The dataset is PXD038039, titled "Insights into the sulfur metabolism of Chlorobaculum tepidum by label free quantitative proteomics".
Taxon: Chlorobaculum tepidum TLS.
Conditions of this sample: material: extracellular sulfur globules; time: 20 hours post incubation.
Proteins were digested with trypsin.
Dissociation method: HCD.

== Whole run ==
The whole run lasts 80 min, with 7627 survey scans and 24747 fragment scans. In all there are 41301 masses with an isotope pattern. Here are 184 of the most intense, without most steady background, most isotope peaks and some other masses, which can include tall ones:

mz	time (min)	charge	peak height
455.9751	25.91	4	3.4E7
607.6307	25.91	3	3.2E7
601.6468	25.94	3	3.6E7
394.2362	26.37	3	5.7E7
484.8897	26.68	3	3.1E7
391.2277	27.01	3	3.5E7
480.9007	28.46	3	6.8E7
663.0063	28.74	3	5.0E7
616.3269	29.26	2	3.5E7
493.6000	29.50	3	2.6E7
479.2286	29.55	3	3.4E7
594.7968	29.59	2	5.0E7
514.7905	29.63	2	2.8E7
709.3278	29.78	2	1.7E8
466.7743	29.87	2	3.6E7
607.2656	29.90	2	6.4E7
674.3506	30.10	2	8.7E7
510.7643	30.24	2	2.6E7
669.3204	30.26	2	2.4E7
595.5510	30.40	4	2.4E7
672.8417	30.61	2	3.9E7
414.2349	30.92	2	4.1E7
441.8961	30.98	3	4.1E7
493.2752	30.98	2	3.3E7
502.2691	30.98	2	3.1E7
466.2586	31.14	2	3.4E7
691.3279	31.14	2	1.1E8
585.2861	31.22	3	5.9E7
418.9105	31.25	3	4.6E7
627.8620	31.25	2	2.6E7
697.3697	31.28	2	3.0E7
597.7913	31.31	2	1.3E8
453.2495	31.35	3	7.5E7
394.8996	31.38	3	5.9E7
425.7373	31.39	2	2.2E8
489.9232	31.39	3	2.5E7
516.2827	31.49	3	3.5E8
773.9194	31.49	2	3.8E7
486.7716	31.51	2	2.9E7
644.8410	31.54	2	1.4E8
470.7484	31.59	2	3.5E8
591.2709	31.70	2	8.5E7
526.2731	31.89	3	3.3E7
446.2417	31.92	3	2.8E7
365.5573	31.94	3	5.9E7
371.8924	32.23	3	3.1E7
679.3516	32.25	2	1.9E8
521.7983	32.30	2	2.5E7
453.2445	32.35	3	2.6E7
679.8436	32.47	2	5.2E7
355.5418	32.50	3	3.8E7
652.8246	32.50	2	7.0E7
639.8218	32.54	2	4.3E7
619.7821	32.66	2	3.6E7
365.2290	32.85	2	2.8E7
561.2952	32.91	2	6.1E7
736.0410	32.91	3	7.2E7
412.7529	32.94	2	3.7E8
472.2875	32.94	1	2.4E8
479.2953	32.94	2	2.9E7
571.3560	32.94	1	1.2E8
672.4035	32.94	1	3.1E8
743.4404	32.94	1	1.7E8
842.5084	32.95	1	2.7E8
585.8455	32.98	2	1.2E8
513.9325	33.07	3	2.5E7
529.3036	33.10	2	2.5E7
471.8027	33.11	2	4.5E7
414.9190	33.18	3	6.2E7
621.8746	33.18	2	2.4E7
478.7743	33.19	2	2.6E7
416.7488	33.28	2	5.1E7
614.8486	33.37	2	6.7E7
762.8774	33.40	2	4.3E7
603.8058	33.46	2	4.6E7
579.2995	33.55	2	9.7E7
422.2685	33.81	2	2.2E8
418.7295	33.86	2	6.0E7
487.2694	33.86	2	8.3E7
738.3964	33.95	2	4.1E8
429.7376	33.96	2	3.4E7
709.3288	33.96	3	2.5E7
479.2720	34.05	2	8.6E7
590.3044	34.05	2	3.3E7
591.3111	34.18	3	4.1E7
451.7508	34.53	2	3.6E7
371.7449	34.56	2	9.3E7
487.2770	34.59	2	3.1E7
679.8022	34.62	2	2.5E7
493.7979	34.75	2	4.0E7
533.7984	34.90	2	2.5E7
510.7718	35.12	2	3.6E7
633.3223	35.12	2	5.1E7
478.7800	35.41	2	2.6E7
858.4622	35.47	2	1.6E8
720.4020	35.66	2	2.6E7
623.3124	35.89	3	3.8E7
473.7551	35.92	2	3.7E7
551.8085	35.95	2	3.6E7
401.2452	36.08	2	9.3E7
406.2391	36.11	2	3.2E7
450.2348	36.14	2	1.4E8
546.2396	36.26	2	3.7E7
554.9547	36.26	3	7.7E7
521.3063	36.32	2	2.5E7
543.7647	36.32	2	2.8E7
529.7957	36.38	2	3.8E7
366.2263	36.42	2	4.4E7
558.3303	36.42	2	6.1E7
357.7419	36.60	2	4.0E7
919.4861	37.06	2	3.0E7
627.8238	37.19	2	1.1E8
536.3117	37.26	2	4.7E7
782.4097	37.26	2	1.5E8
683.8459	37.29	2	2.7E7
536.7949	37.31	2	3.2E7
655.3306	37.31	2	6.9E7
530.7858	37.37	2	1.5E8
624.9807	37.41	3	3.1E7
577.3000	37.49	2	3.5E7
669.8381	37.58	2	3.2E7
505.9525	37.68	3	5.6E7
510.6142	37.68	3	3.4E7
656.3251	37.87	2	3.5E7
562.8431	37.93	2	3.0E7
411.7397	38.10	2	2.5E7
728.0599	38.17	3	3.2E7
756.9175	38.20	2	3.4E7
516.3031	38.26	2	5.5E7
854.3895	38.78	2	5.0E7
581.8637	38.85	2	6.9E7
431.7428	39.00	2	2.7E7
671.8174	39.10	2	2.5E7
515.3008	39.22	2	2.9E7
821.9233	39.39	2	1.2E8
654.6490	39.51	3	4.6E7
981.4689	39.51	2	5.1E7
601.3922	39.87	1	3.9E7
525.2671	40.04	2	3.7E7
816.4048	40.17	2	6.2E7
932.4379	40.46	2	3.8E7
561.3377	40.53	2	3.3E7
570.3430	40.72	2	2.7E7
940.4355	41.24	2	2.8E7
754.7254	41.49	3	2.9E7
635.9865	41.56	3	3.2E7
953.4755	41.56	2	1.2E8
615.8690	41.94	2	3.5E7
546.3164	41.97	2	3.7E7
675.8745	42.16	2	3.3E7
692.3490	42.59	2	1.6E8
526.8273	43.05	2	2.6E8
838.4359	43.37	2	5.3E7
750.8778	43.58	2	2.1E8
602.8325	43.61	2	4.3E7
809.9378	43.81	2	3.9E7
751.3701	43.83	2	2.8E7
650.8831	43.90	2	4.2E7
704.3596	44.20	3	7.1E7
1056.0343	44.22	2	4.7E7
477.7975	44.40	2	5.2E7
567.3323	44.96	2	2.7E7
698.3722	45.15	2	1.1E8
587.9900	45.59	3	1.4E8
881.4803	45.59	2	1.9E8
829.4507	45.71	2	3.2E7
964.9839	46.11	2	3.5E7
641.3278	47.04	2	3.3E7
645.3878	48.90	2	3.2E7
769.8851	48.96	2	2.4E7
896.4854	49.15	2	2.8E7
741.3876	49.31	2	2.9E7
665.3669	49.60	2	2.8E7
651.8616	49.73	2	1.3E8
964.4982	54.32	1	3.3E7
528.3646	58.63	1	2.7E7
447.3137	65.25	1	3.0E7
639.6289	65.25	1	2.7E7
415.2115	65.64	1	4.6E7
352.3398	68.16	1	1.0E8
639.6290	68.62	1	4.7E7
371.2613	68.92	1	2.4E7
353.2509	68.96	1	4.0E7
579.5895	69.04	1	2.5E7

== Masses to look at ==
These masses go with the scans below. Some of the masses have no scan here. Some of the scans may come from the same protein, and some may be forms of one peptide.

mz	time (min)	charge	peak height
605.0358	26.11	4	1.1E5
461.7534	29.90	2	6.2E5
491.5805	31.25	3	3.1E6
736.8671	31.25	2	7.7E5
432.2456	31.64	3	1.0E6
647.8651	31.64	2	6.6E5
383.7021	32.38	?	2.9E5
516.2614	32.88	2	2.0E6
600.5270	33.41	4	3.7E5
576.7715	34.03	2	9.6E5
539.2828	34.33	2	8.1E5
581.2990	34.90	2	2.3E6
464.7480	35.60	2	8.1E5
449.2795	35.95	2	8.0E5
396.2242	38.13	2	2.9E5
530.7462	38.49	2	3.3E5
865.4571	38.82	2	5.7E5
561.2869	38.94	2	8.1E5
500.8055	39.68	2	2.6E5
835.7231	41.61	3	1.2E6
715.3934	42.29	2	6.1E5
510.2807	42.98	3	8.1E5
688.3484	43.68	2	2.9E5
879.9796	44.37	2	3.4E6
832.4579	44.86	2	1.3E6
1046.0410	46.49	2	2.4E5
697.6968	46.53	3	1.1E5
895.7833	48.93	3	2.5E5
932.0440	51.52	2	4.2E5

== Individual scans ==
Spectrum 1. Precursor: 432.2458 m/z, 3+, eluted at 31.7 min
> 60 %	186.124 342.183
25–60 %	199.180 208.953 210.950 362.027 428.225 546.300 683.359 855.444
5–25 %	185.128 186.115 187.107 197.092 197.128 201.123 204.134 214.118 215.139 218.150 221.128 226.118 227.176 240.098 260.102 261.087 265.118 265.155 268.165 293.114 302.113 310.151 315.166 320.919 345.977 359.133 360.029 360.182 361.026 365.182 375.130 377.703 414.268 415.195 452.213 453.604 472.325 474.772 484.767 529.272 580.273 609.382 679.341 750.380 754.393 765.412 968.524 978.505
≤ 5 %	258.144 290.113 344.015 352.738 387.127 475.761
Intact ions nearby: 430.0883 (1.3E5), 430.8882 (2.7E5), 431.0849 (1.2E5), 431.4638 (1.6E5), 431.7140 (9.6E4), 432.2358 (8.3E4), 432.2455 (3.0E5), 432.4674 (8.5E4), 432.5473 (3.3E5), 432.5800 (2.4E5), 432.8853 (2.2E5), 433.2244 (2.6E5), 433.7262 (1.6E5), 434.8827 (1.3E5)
What each peak is: 546.300 (y5), 683.359 (y6), 342.183 (y6^2), 754.393 (y7), 377.703 (y7^2), 855.444 (y8), 428.225 (y8^2), 968.524 (y9), 484.767 (y9^2), 214.118 (b2), 529.272 (y5-NH3), 475.761 (y9-H2O^2), 197.092 (b2-NH3), 186.124 (a2), 197.128 (int. IT-H2O), 199.180 (int. II-CO), 201.123 (int. SL), 215.139 (int. IT), 227.176 (int. II), 310.151 (int. TAH), 315.166 (int. NSL)
Assignment: NVIITAHGNSLR, probability 0.99
Protein: 2,3-bisphosphoglycerate-dependent phosphoglycerate mutase (gpmA, Q8KFC8)

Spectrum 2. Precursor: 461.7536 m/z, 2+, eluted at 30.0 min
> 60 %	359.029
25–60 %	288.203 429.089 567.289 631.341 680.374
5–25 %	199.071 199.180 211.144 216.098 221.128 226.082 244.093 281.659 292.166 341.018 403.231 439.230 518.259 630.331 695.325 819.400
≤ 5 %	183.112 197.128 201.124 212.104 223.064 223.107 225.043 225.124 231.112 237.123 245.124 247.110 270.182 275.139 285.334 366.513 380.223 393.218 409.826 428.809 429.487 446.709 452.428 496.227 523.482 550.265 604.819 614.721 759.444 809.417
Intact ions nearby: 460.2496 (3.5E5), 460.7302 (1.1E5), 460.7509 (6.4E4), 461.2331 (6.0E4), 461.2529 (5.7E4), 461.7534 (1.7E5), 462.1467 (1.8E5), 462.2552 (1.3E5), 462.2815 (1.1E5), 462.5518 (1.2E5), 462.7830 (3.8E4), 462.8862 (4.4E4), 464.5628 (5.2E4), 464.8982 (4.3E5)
What each peak is: 288.203 (y2), 403.231 (y3), 518.259 (y4), 631.341 (y5), 759.444 (y6), 380.223 (y6^2), 292.166 (b2), 275.139 (b2-NH3)
Assignment: YKIDDIR, probability 0.98
Protein: Phenylalanine--tRNA ligase alpha subunit (pheS, Q8KAM6)

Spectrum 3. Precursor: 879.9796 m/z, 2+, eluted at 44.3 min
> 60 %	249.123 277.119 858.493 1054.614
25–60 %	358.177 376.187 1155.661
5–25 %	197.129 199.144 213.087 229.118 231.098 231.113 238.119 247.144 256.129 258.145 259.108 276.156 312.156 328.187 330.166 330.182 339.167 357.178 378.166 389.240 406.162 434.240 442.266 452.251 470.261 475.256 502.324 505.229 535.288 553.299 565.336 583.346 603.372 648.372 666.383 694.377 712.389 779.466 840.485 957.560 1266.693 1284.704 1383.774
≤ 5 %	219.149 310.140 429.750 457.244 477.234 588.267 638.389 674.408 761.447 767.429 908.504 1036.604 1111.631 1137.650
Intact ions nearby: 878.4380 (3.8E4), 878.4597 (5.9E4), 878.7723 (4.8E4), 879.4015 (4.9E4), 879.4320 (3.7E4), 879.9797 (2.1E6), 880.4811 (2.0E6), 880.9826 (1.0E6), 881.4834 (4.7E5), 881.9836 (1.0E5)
What each peak is: 276.156 (y2), 389.240 (y3), 502.324 (y4), 603.372 (y5), 674.408 (y6), 761.447 (y7), 858.493 (y8), 429.750 (y8^2), 957.560 (y9), 1054.614 (y10), 1155.661 (y11), 1284.704 (y12), 1383.774 (y13), 277.119 (b2), 376.187 (b3), 475.256 (b4), 258.145 (y2-H2O), 840.485 (y8-H2O), 1036.604 (y10-H2O), 1137.650 (y11-H2O), 1266.693 (y12-H2O), 259.108 (b2-H2O), 358.177 (b3-H2O), 457.244 (b4-H2O), 249.123 (a2), 197.129 (int. PV), 199.144 (int. VV), 213.087 (int. ET-H2O), 219.149 (int. FV-CO), 229.118 (int. VE), 231.098 (int. ET), 238.119 (int. PSA-H2O), 247.144 (int. FV), 256.129 (int. PSA), 312.156 (int. VET-H2O), 328.187 (int. VVE), 330.166 (int. VET), 357.178 (int. PSAT), 452.251 (int. PVPSA), 470.261 (int. PSATI), 553.299 (int. PVPSAT), 583.346 (int. PSATII)
Assignment: EFVVETPVPSATIIEK, probability 0.99
Protein: Probable glycine dehydrogenase (decarboxylating) subunit 1 (gcvPA, Q8KC05)

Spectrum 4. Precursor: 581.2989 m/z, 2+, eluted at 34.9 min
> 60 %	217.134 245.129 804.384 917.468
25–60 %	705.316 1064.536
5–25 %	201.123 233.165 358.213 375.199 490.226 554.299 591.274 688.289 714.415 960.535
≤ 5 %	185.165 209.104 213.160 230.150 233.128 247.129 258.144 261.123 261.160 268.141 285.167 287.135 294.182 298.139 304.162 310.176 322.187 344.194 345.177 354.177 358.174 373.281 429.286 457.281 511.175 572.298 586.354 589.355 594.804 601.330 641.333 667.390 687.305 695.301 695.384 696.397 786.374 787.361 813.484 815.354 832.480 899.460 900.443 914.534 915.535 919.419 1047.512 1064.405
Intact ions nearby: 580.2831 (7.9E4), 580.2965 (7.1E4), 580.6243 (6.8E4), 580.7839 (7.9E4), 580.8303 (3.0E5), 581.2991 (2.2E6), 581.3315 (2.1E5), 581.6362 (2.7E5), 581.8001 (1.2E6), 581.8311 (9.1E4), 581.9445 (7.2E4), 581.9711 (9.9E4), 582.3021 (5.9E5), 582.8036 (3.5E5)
What each peak is: 304.162 (y2), 375.199 (y3), 490.226 (y4), 591.274 (y5), 705.316 (y6), 804.384 (y7), 917.468 (y8), 1064.536 (y9), 245.129 (b2), 358.213 (b3), 457.281 (b4), 287.135 (y2-NH3), 358.174 (y3-NH3), 687.305 (y6-H2O), 688.289 (y6-NH3), 786.374 (y7-H2O), 787.361 (y7-NH3), 899.460 (y8-H2O), 900.443 (y8-NH3), 1047.512 (y9-NH3), 554.299 (b5-NH3), 217.134 (a2), 429.286 (a4), 572.298 (parent-H2O^2), 185.165 (int. IV-CO), 213.160 (int. IV), 233.165 (int. FI-CO), 261.160 (int. FI)
Assignment: PFIVNTDAER, probability 0.99
Protein: Probable glycine dehydrogenase (decarboxylating) subunit 1 (gcvPA, Q8KC05)

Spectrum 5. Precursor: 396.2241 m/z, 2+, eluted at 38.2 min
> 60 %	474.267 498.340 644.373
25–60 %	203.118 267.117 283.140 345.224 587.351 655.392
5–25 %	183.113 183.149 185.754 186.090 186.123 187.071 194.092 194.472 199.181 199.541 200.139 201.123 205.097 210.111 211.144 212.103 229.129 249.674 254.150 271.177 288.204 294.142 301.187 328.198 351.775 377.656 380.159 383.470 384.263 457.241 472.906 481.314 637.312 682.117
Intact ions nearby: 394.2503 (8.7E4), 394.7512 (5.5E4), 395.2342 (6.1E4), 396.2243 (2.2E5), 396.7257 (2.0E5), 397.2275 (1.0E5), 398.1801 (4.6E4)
What each peak is: 288.204 (y2), 345.224 (y3), 474.267 (y4), 587.351 (y5), 644.373 (y6), 205.097 (b2), 271.177 (y2-NH3), 328.198 (y3-NH3), 457.241 (y4-NH3), 187.071 (int. EG)
Assignment: FGIEGLR, probability 0.99
Protein: Ribulose bisphosphate carboxylase-like protein (CT1772, Q8KBL4)

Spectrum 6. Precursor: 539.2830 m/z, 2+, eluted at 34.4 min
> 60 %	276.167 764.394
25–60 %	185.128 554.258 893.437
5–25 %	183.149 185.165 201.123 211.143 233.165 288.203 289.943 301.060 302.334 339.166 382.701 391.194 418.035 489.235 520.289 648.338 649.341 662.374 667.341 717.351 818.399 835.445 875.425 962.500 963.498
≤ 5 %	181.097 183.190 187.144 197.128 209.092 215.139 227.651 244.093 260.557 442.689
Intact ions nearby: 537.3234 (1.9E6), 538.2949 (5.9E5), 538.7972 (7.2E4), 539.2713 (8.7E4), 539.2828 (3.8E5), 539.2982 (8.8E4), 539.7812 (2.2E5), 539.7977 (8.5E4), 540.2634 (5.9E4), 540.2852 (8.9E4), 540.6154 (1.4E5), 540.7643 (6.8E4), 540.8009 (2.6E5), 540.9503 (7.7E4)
What each peak is: 276.167 (y2), 391.194 (y3), 554.258 (y4), 667.341 (y5), 764.394 (y6), 382.701 (y6^2), 893.437 (y7), 185.128 (b2), 875.425 (y7-H2O), 183.149 (int. PL-CO), 211.143 (int. PL), 489.235 (int. PLYD)
Assignment: AIEPLYDTR, probability 0.99
Protein: Polysulfide reductase, subunit A, putative (CT0496, Q8KF36)

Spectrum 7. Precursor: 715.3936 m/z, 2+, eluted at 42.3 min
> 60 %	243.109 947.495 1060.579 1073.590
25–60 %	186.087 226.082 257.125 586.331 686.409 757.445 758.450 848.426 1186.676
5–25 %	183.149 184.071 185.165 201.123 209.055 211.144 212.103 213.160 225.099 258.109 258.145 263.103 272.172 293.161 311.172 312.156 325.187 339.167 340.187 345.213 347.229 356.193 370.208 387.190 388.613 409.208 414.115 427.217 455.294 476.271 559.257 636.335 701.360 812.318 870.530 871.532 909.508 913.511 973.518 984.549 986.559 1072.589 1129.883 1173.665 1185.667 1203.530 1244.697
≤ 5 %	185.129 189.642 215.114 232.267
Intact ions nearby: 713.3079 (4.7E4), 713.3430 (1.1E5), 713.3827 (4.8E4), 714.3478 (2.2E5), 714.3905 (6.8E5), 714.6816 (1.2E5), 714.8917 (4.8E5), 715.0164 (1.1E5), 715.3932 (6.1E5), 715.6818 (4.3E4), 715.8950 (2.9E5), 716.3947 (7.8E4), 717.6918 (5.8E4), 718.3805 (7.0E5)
What each peak is: 272.172 (y2), 586.331 (y5), 701.360 (y6), 848.426 (y7), 947.495 (y8), 1060.579 (y9), 1173.665 (y10), 1244.697 (y11), 186.087 (b2), 257.125 (b3), 370.208 (b4), 325.187 (int. VQP)
Assignment: GQAIIVFDSVQPR, probability 0.99
Protein: Membrane fusion protein, putative (CT0464, Q8KF67)
Looks chimeric with: NQISDIAPLESLK (2+, m/z 714.39): 243.109 (b2), 347.229 (y3), 356.193 (b3), 476.271 (y4), 686.409 (y6), 757.445 (y7), 870.530 (y8), 1072.589 (y10), 1185.667 (y11)

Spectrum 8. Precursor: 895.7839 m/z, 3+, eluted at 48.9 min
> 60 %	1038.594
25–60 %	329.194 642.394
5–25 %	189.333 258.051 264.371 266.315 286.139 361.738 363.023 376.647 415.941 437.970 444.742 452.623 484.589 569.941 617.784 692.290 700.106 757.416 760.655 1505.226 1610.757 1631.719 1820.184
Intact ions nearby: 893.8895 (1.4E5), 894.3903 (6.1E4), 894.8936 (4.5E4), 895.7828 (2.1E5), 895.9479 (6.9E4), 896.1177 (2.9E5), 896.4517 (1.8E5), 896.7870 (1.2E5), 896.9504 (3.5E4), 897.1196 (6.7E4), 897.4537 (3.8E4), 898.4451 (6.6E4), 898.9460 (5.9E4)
What each peak is: 329.194 (y3), 642.394 (y6), 757.416 (y7), 1038.594 (y10), 286.139 (b3)
Assignment: VADAESLFAQNAETEAPALDLSLPGR, probability 0.60; else anything else, probability 0.40
Protein: Phenylalanine--tRNA ligase alpha subunit (pheS, Q8KAM6), if the peptide is right

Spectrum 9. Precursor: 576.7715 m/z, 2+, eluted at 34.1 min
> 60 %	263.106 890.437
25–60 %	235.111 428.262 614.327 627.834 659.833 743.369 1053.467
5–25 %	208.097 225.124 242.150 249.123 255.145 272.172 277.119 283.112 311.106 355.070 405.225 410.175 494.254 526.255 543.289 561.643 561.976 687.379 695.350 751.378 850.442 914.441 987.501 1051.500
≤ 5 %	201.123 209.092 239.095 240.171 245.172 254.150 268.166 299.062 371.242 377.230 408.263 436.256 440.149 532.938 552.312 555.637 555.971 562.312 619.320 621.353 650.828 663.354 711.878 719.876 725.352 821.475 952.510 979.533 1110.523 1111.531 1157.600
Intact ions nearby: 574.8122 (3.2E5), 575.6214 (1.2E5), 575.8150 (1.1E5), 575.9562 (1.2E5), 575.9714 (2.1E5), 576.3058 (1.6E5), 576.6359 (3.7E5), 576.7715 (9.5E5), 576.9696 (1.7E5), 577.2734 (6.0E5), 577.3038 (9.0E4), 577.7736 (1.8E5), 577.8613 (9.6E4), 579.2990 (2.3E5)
What each peak is: 272.172 (y2), 371.242 (y3), 428.262 (y4), 543.289 (y5), 614.327 (y6), 743.369 (y7), 890.437 (y8), 1053.467 (y9), 263.106 (b2), 410.175 (b3), 255.145 (y2-NH3), 725.352 (y7-H2O), 235.111 (a2), 249.123 (int. FE-CO), 254.150 (int. GVP), 277.119 (int. FE), 283.112 (int. M(+31.99)F-CO), 311.106 (int. M(+31.99)F), 440.149 (int. M(+31.99)FE)
Assignment: VM(+31.99)FEADGVPR, probability 0.90
Protein: Large ribosomal subunit protein uL16 (rplP, Q8KAH9)

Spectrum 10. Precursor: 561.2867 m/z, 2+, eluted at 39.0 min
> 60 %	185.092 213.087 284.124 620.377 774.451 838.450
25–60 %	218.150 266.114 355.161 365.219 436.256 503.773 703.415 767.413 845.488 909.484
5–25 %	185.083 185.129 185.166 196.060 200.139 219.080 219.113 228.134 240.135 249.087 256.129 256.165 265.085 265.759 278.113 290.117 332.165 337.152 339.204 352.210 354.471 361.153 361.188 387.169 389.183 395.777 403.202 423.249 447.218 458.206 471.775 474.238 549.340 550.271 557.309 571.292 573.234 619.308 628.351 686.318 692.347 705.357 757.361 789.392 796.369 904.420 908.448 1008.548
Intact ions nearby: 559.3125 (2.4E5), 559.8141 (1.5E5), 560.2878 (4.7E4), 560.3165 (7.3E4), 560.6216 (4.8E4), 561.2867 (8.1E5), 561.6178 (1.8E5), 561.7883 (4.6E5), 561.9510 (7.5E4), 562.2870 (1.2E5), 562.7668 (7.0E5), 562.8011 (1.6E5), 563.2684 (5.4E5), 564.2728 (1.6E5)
What each peak is: 218.150 (y2), 365.219 (y3), 436.256 (y4), 549.340 (y5), 620.377 (y6), 767.413 (y7), 838.450 (y8), 909.484 (y9), 503.773 (y10^2), 213.087 (b2), 284.124 (b3), 355.161 (b4), 573.234 (b6), 686.318 (b7), 757.361 (b8), 904.420 (b9), 200.139 (y2-H2O), 703.415 (y7-CH4SO), 774.451 (y8-CH4SO), 845.488 (y9-CH4SO), 471.775 (y10-CH4SO^2), 266.114 (b3-H2O), 337.152 (b4-H2O), 185.092 (a2), 256.129 (a3), 185.129 (int. AL), 219.080 (int. AM(+15.99)), 219.113 (int. AF), 240.135 (int. PAA), 256.165 (int. ALA), 290.117 (int. AAM(+15.99)), 332.165 (int. M(+15.99)AL), 361.153 (int. AAM(+15.99)A), 387.169 (int. PAAM(+15.99)), 403.202 (int. AM(+15.99)AL), 458.206 (int. PAAM(+15.99)A), 571.292 (int. PAAM(+15.99)AL)
Assignment: DPAAM(+15.99)ALAFAK, probability 0.99
Protein: Thiazole synthase (thiG, Q8KEJ1)

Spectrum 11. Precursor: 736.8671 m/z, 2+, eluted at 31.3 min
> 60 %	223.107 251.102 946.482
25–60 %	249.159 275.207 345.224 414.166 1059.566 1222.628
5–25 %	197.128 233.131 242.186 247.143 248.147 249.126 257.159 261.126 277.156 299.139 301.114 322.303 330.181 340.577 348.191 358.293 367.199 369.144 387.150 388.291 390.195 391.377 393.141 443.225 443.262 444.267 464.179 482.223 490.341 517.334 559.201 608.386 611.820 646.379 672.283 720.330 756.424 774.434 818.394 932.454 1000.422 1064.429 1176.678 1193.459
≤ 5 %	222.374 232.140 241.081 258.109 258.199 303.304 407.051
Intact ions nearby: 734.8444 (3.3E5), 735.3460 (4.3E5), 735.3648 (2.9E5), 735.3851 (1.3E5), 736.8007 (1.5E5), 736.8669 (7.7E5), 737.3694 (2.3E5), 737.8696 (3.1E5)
What each peak is: 275.207 (y2), 388.291 (y3), 517.334 (y4), 646.379 (y5), 774.434 (y6), 946.482 (y8), 1059.566 (y9), 1222.628 (y10), 611.820 (y10^2), 251.102 (b2), 414.166 (b3), 756.424 (y6-H2O), 223.107 (a2), 242.186 (int. LK), 249.159 (int. YL-CO), 258.109 (int. QE), 277.156 (int. YL), 301.114 (int. GDQ), 387.150 (int. QEE)
Assignment: SYYLGDQEELKK, probability 0.99
Protein: 2,3-bisphosphoglycerate-dependent phosphoglycerate mutase (gpmA, Q8KFC8)

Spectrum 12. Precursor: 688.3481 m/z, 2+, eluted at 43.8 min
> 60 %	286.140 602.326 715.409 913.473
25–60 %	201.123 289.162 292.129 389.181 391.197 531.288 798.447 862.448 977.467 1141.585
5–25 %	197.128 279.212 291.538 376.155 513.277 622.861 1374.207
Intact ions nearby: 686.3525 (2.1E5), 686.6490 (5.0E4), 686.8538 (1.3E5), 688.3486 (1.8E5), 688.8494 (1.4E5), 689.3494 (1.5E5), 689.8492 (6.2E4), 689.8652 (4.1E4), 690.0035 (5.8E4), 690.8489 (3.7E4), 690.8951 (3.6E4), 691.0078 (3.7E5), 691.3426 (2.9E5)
What each peak is: 289.162 (y2), 531.288 (y4), 602.326 (y5), 715.409 (y6), 862.448 (y7), 977.467 (y8), 286.140 (b3), 513.277 (y4-H2O), 798.447 (y7-CH4SO), 913.473 (y8-CH4SO), 1141.585 (y10-CH4SO), 376.155 (int. LDM(+15.99))
Assignment: GLDLDM(+15.99)LAEINR, probability 0.99
Protein: Thymidylate kinase (tmk, Q8KCU7)

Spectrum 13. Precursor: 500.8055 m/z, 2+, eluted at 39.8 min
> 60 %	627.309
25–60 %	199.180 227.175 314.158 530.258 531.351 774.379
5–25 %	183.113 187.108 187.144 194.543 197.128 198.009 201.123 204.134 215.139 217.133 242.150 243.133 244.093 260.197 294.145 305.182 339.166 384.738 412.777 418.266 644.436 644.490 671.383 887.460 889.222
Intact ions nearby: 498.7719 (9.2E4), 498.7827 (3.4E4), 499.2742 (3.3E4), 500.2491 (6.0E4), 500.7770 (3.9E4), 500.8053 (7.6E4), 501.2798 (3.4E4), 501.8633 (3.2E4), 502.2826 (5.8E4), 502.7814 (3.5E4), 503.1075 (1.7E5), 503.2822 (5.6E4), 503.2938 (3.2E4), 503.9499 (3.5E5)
What each peak is: 204.134 (y2), 305.182 (y3), 418.266 (y4), 531.351 (y5), 644.436 (y6), 244.093 (b2), 187.108 (y2-NH3), 201.123 (y4-NH3^2), 339.166 (b3-H2O)
Assignment: ENILIITGK, probability 0.99
Protein: Mannose-1-phosphate guanylyltransferase, putative (CT2159, Q8KAK1)

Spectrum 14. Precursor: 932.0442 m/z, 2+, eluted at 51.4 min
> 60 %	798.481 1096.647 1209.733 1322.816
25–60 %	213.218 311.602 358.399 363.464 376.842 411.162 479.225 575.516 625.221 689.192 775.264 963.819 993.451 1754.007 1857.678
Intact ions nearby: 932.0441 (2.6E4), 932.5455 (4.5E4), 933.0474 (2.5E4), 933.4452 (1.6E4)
What each peak is: 798.481 (y8), 1096.647 (y11), 1209.733 (y12), 1322.816 (y13), 411.162 (b5-NH3)
Assignment: NGANALLINALPVGLSAVR, probability 0.60; else anything else, probability 0.40
Protein: Ribulose bisphosphate carboxylase-like protein (CT1772, Q8KBL4), if the peptide is right

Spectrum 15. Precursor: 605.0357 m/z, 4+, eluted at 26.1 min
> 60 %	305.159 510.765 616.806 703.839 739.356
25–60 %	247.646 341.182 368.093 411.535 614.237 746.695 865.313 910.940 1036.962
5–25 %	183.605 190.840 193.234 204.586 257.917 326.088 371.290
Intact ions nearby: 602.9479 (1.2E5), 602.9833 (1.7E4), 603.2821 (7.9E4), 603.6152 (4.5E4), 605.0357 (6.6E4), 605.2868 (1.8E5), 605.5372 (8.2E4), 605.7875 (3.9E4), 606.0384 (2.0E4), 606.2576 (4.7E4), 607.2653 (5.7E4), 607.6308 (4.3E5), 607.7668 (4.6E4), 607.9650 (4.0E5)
What each peak is: none
Assignment: no reliable match

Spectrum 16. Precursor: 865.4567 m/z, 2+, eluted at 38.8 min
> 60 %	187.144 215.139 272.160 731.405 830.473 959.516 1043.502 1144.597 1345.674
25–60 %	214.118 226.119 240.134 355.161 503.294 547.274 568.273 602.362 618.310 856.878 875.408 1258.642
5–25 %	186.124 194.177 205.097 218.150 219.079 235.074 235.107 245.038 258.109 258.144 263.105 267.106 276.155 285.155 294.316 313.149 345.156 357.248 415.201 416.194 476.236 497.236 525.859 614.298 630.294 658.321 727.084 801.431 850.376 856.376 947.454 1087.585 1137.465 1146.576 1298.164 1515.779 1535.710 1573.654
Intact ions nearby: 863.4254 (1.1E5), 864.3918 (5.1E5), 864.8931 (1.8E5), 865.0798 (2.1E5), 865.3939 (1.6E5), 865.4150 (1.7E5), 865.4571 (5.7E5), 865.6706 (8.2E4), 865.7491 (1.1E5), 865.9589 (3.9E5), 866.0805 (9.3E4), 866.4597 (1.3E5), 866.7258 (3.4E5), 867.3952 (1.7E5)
What each peak is: 503.294 (y4), 602.362 (y5), 731.405 (y6), 830.473 (y7), 959.516 (y8), 1144.597 (y10), 1258.642 (y11), 1345.674 (y12), 1515.779 (y14), 215.139 (b2), 272.160 (b3), 187.144 (a2), 240.134 (int. GLS-H2O), 258.109 (int. QE), 258.144 (int. GLS)
Assignment: TLGLSNGQEVEVTNLR, probability 0.99
Protein: Polysulfide reductase, subunit A, putative (CT0496, Q8KF36)

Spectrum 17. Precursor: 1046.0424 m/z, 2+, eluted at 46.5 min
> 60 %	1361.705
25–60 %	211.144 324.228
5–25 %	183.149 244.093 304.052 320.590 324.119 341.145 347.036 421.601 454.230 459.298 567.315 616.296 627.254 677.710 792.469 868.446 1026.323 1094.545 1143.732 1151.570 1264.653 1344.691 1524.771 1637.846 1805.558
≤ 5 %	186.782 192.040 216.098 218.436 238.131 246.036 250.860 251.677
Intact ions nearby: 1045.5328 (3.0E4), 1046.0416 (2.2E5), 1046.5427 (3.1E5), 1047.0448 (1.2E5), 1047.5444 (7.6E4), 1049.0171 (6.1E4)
What each peak is: 868.446 (y8), 1094.545 (y10), 1151.570 (y11), 1264.653 (y12), 1361.705 (y13), 1524.771 (y14), 1637.846 (y15), 244.093 (b2), 341.145 (b3), 454.230 (b4), 567.315 (b5), 1344.691 (y13-NH3), 324.119 (b3-NH3), 216.098 (a2), 183.149 (int. PL-CO), 211.144 (int. PL), 324.228 (int. PLL)
Assignment: NEPLLYPLGPETGIGYTTR, probability 0.99
Protein: Polysulfide reductase, subunit A, putative (CT0496, Q8KF36)

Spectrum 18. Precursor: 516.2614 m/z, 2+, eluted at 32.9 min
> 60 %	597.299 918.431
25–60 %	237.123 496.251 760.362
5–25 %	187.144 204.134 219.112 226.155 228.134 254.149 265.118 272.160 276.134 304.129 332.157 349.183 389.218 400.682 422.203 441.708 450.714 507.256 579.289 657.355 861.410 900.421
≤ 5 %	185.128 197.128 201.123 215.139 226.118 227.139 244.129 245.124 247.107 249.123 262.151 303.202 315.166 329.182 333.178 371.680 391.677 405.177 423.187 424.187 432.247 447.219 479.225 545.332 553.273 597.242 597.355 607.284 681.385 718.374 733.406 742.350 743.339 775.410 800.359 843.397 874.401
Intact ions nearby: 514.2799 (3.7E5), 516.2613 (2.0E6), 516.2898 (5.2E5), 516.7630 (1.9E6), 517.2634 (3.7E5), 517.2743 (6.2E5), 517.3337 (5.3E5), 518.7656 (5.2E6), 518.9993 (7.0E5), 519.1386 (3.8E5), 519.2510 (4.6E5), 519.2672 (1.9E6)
What each peak is: 262.151 (y2), 349.183 (y3), 496.251 (y4), 597.299 (y5), 760.362 (y6), 861.410 (y7), 918.431 (y8), 272.160 (b3), 245.124 (y2-NH3), 332.157 (y3-NH3), 479.225 (y4-NH3), 579.289 (y5-H2O), 742.350 (y6-H2O), 743.339 (y6-NH3), 371.680 (y6-H2O^2), 843.397 (y7-H2O), 422.203 (y7-H2O^2), 900.421 (y8-H2O), 450.714 (y8-H2O^2), 254.149 (b3-H2O), 507.256 (parent-H2O^2), 237.123 (int. TY-CO), 247.107 (int. TY-H2O), 249.123 (int. TF), 265.118 (int. TY), 423.187 (int. GTYT)
Assignment: LGTYTFSSR, probability 0.99
Protein: Thiazole synthase (thiG, Q8KEJ1)

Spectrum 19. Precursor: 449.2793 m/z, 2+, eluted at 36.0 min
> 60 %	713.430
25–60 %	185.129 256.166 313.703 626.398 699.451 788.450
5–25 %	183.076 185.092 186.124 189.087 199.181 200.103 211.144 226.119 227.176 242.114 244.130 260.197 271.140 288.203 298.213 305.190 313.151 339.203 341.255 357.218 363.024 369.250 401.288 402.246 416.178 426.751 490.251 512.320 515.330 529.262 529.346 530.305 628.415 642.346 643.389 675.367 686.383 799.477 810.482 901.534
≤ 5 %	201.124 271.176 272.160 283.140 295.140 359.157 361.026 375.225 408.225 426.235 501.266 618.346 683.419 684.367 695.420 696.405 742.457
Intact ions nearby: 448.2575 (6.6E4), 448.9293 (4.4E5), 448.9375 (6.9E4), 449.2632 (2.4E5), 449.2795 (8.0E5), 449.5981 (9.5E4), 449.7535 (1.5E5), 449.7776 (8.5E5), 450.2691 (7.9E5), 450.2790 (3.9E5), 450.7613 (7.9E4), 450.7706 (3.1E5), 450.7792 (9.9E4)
What each peak is: 288.203 (y2), 401.288 (y3), 529.346 (y4), 626.398 (y5), 313.703 (y5^2), 713.430 (y6), 357.218 (y6^2), 185.129 (b2), 272.160 (b3), 271.176 (y2-NH3), 512.320 (y4-NH3), 305.190 (y5-NH3^2), 695.420 (y6-H2O), 696.405 (y6-NH3), 295.140 (int. SPQ-H2O), 313.151 (int. SPQ), 339.203 (int. PQI), 426.235 (int. ISPQ)
Assignment: AISPQILR, probability 0.99
Protein: FAD-dependent thymidylate synthase (thyX, Q8KC72)

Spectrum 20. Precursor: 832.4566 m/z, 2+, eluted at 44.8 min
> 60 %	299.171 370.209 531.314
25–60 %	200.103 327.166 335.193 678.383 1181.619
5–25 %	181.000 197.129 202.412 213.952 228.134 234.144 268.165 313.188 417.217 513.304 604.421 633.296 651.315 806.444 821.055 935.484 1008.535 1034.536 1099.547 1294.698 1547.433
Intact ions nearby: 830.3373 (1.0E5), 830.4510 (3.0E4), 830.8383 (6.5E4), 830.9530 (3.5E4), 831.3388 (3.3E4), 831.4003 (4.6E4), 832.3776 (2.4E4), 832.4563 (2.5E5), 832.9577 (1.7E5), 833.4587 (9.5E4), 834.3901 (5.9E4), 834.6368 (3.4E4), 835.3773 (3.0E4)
What each peak is: 234.144 (y2), 335.193 (y3), 531.314 (y5), 678.383 (y6), 806.444 (y7), 935.484 (y8), 1181.619 (y10), 1294.698 (y11), 299.171 (b3), 370.209 (b4), 513.304 (y5-H2O), 197.129 (int. PV), 200.103 (int. QA), 228.134 (int. VQ), 313.188 (int. QAI)
Assignment: AVQAIFVEQFPVTSK, probability 0.99
Protein: FAD-dependent thymidylate synthase (thyX, Q8KC72)

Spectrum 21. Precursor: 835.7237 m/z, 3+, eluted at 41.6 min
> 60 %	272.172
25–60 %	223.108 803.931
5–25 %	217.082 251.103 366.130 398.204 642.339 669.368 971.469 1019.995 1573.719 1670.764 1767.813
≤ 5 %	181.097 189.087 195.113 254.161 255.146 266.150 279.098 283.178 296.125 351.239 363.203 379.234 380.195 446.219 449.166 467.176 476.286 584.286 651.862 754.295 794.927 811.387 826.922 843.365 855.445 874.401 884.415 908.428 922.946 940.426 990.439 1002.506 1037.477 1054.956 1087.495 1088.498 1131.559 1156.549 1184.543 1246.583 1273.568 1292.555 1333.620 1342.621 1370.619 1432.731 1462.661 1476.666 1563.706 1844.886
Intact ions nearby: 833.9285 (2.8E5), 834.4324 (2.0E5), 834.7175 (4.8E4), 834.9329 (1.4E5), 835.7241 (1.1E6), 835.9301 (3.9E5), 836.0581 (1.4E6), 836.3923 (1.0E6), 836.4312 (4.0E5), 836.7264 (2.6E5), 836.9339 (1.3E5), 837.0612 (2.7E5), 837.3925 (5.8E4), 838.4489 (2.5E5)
What each peak is: 272.172 (y2), 669.368 (y6), 855.445 (y7), 1002.506 (y8), 1131.559 (y9), 1246.583 (y10), 1333.620 (y11), 1462.661 (y12), 1563.706 (y13), 1844.886 (y16), 922.946 (y16^2), 971.469 (y17^2), 1019.995 (y18^2), 251.103 (b2), 366.130 (b3), 467.176 (b4), 254.161 (y2-H2O), 255.146 (y2-NH3), 449.166 (b4-H2O), 223.108 (a2), 189.087 (int. DT-CO), 195.113 (int. PP), 217.082 (int. DT), 266.150 (int. PPA), 279.098 (int. YD), 283.178 (int. PGK), 363.203 (int. PPPA), 379.234 (int. PPAL), 398.204 (int. PGKD), 476.286 (int. PPPAL)
Assignment: SYDTPPPALTESDEFWPGKDPR, probability 0.99
Protein: 2,3-bisphosphoglycerate-dependent phosphoglycerate mutase (gpmA, Q8KFC8)

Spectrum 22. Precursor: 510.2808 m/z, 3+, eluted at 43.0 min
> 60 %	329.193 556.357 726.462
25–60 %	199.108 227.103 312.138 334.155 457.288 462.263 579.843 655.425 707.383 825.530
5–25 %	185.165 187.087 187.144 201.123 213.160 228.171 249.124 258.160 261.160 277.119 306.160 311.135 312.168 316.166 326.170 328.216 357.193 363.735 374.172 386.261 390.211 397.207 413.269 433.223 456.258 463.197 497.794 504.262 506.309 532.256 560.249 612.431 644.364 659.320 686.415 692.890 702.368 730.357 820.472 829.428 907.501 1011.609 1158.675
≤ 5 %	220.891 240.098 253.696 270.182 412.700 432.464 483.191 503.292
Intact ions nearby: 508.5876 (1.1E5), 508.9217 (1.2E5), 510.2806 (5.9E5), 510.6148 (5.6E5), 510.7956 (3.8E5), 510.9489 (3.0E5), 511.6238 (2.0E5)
What each peak is: 329.193 (y3), 457.288 (y4), 556.357 (y5), 655.425 (y6), 328.216 (y6^2), 726.462 (y7), 363.735 (y7^2), 825.530 (y8), 413.269 (y8^2), 1011.609 (y9), 506.309 (y9^2), 1158.675 (y10), 579.843 (y10^2), 644.364 (y11^2), 692.890 (y12^2), 462.263 (y12^3), 312.168 (y3-NH3), 497.794 (y9-NH3^2), 199.108 (int. PE-CO), 227.103 (int. PE), 228.171 (int. VK), 249.124 (int. EF-CO), 270.182 (int. VAV), 277.119 (int. EF), 306.160 (int. FW-CO), 334.155 (int. FW), 357.193 (int. WVA), 374.172 (int. PEF), 433.223 (int. FWV), 456.258 (int. WVAV), 463.197 (int. EFW), 504.262 (int. FWVA), 560.249 (int. PEFW), 659.320 (int. PEFWV), 730.357 (int. PEFWVA)
Assignment: GSPEFWVAVVKPGR, probability 0.99
Protein: Large ribosomal subunit protein uL16 (rplP, Q8KAH9)

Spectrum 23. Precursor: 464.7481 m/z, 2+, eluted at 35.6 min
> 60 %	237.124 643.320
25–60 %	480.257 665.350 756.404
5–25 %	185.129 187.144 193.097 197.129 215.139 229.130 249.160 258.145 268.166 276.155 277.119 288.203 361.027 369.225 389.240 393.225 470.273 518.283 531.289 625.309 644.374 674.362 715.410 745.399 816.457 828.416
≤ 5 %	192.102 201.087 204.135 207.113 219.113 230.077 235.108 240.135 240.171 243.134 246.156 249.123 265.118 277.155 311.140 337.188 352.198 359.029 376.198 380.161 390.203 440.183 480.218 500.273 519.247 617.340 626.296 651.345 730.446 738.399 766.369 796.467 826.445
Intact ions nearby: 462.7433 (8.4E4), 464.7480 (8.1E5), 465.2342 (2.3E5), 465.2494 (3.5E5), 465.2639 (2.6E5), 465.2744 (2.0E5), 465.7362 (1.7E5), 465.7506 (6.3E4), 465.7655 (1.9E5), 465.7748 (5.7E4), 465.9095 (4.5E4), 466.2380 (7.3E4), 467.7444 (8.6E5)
What each peak is: 246.156 (y2), 393.225 (y3), 480.257 (y4), 643.320 (y5), 756.404 (y6), 229.130 (y2-NH3), 376.198 (y3-NH3), 625.309 (y5-H2O), 626.296 (y5-NH3), 738.399 (y6-H2O), 268.166 (b3-H2O)
Assignment: ATIYSFAR, probability 0.99
Protein: Phenylalanine--tRNA ligase alpha subunit (pheS, Q8KAM6)
Looks chimeric with: TYFELEK (2+, m/z 465.23): 265.118 (b2), 276.155 (y2), 389.240 (y3), 518.283 (y4), 665.350 (y5), 828.416 (y6)

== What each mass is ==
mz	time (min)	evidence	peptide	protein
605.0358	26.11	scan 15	unassigned	-
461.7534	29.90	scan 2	YKIDDIR	pheS
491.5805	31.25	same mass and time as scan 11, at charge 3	SYYLGDQEELKK	gpmA
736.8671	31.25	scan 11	SYYLGDQEELKK	gpmA
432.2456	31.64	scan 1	NVIITAHGNSLR	gpmA
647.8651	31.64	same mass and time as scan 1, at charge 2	NVIITAHGNSLR	gpmA
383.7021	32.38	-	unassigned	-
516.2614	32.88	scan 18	LGTYTFSSR	thiG
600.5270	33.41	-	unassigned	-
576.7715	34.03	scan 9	VM(+31.99)FEADGVPR	rplP
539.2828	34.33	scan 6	AIEPLYDTR	Polysulfide reductase, subunit A, putative (Q8KF36)
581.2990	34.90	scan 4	PFIVNTDAER	gcvPA
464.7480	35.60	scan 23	ATIYSFAR	pheS
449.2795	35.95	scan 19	AISPQILR	thyX
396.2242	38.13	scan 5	FGIEGLR	CT1772
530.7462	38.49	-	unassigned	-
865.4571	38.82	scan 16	TLGLSNGQEVEVTNLR	Polysulfide reductase, subunit A, putative (Q8KF36)
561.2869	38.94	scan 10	DPAAM(+15.99)ALAFAK	thiG
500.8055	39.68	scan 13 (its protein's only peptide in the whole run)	ENILIITGK	Mannose-1-phosphate guanylyltransferase, putative (Q8KAK1) (rests on one peptide)
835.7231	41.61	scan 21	SYDTPPPALTESDEFWPGKDPR	gpmA
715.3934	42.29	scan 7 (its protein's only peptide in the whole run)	GQAIIVFDSVQPR	Membrane fusion protein, putative (Q8KF67) (rests on one peptide)
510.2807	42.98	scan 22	GSPEFWVAVVKPGR	rplP
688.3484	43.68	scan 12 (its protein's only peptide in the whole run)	GLDLDM(+15.99)LAEINR	tmk (rests on one peptide)
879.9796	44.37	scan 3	EFVVETPVPSATIIEK	gcvPA
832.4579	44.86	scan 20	AVQAIFVEQFPVTSK	thyX
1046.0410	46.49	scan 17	NEPLLYPLGPETGIGYTTR	Polysulfide reductase, subunit A, putative (Q8KF36)
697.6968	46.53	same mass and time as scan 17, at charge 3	NEPLLYPLGPETGIGYTTR	Polysulfide reductase, subunit A, putative (Q8KF36)
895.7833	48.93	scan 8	VADAESLFAQNAETEAPALDLSLPGR (uncertain)	pheS, if the peptide is right
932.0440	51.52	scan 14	NGANALLINALPVGLSAVR (uncertain)	CT1772, if the peptide is right

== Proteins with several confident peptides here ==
- Scans 1, 11 and 21: 3 peptides of 2,3-bisphosphoglycerate-dependent phosphoglycerate mutase (gpmA, Q8KFC8). These scans cover residues 116-137, 176-187 and 225-236 of its 247 residues.
- Scans 2 and 23: 2 peptides of Phenylalanine--tRNA ligase alpha subunit (pheS, Q8KAM6). These scans cover residues 227-234 and 320-326 of its 341 residues. Scan 8 may belong here too.
- Scans 3 and 4: 2 peptides of Probable glycine dehydrogenase (decarboxylating) subunit 1 (gcvPA, Q8KC05). These scans cover residues 2-11 and 385-400 of its 444 residues.
- Scans 6, 16 and 17: 3 peptides of Polysulfide reductase, subunit A, putative (CT0496, Q8KF36). These scans cover residues 609-627, 630-638 and 842-857 of its 929 residues.
- Scans 9 and 22: 2 peptides of Large ribosomal subunit protein uL16 (rplP, Q8KAH9). These scans cover residues 88-111 of its 139 residues.
- Scans 10 and 18: 2 peptides of Thiazole synthase (thiG, Q8KEJ1). These scans cover residues 6-14 and 215-225 of its 259 residues.
- Scans 19 and 20: 2 peptides of FAD-dependent thymidylate synthase (thyX, Q8KC72). These scans cover residues 72-79 and 197-211 of its 219 residues.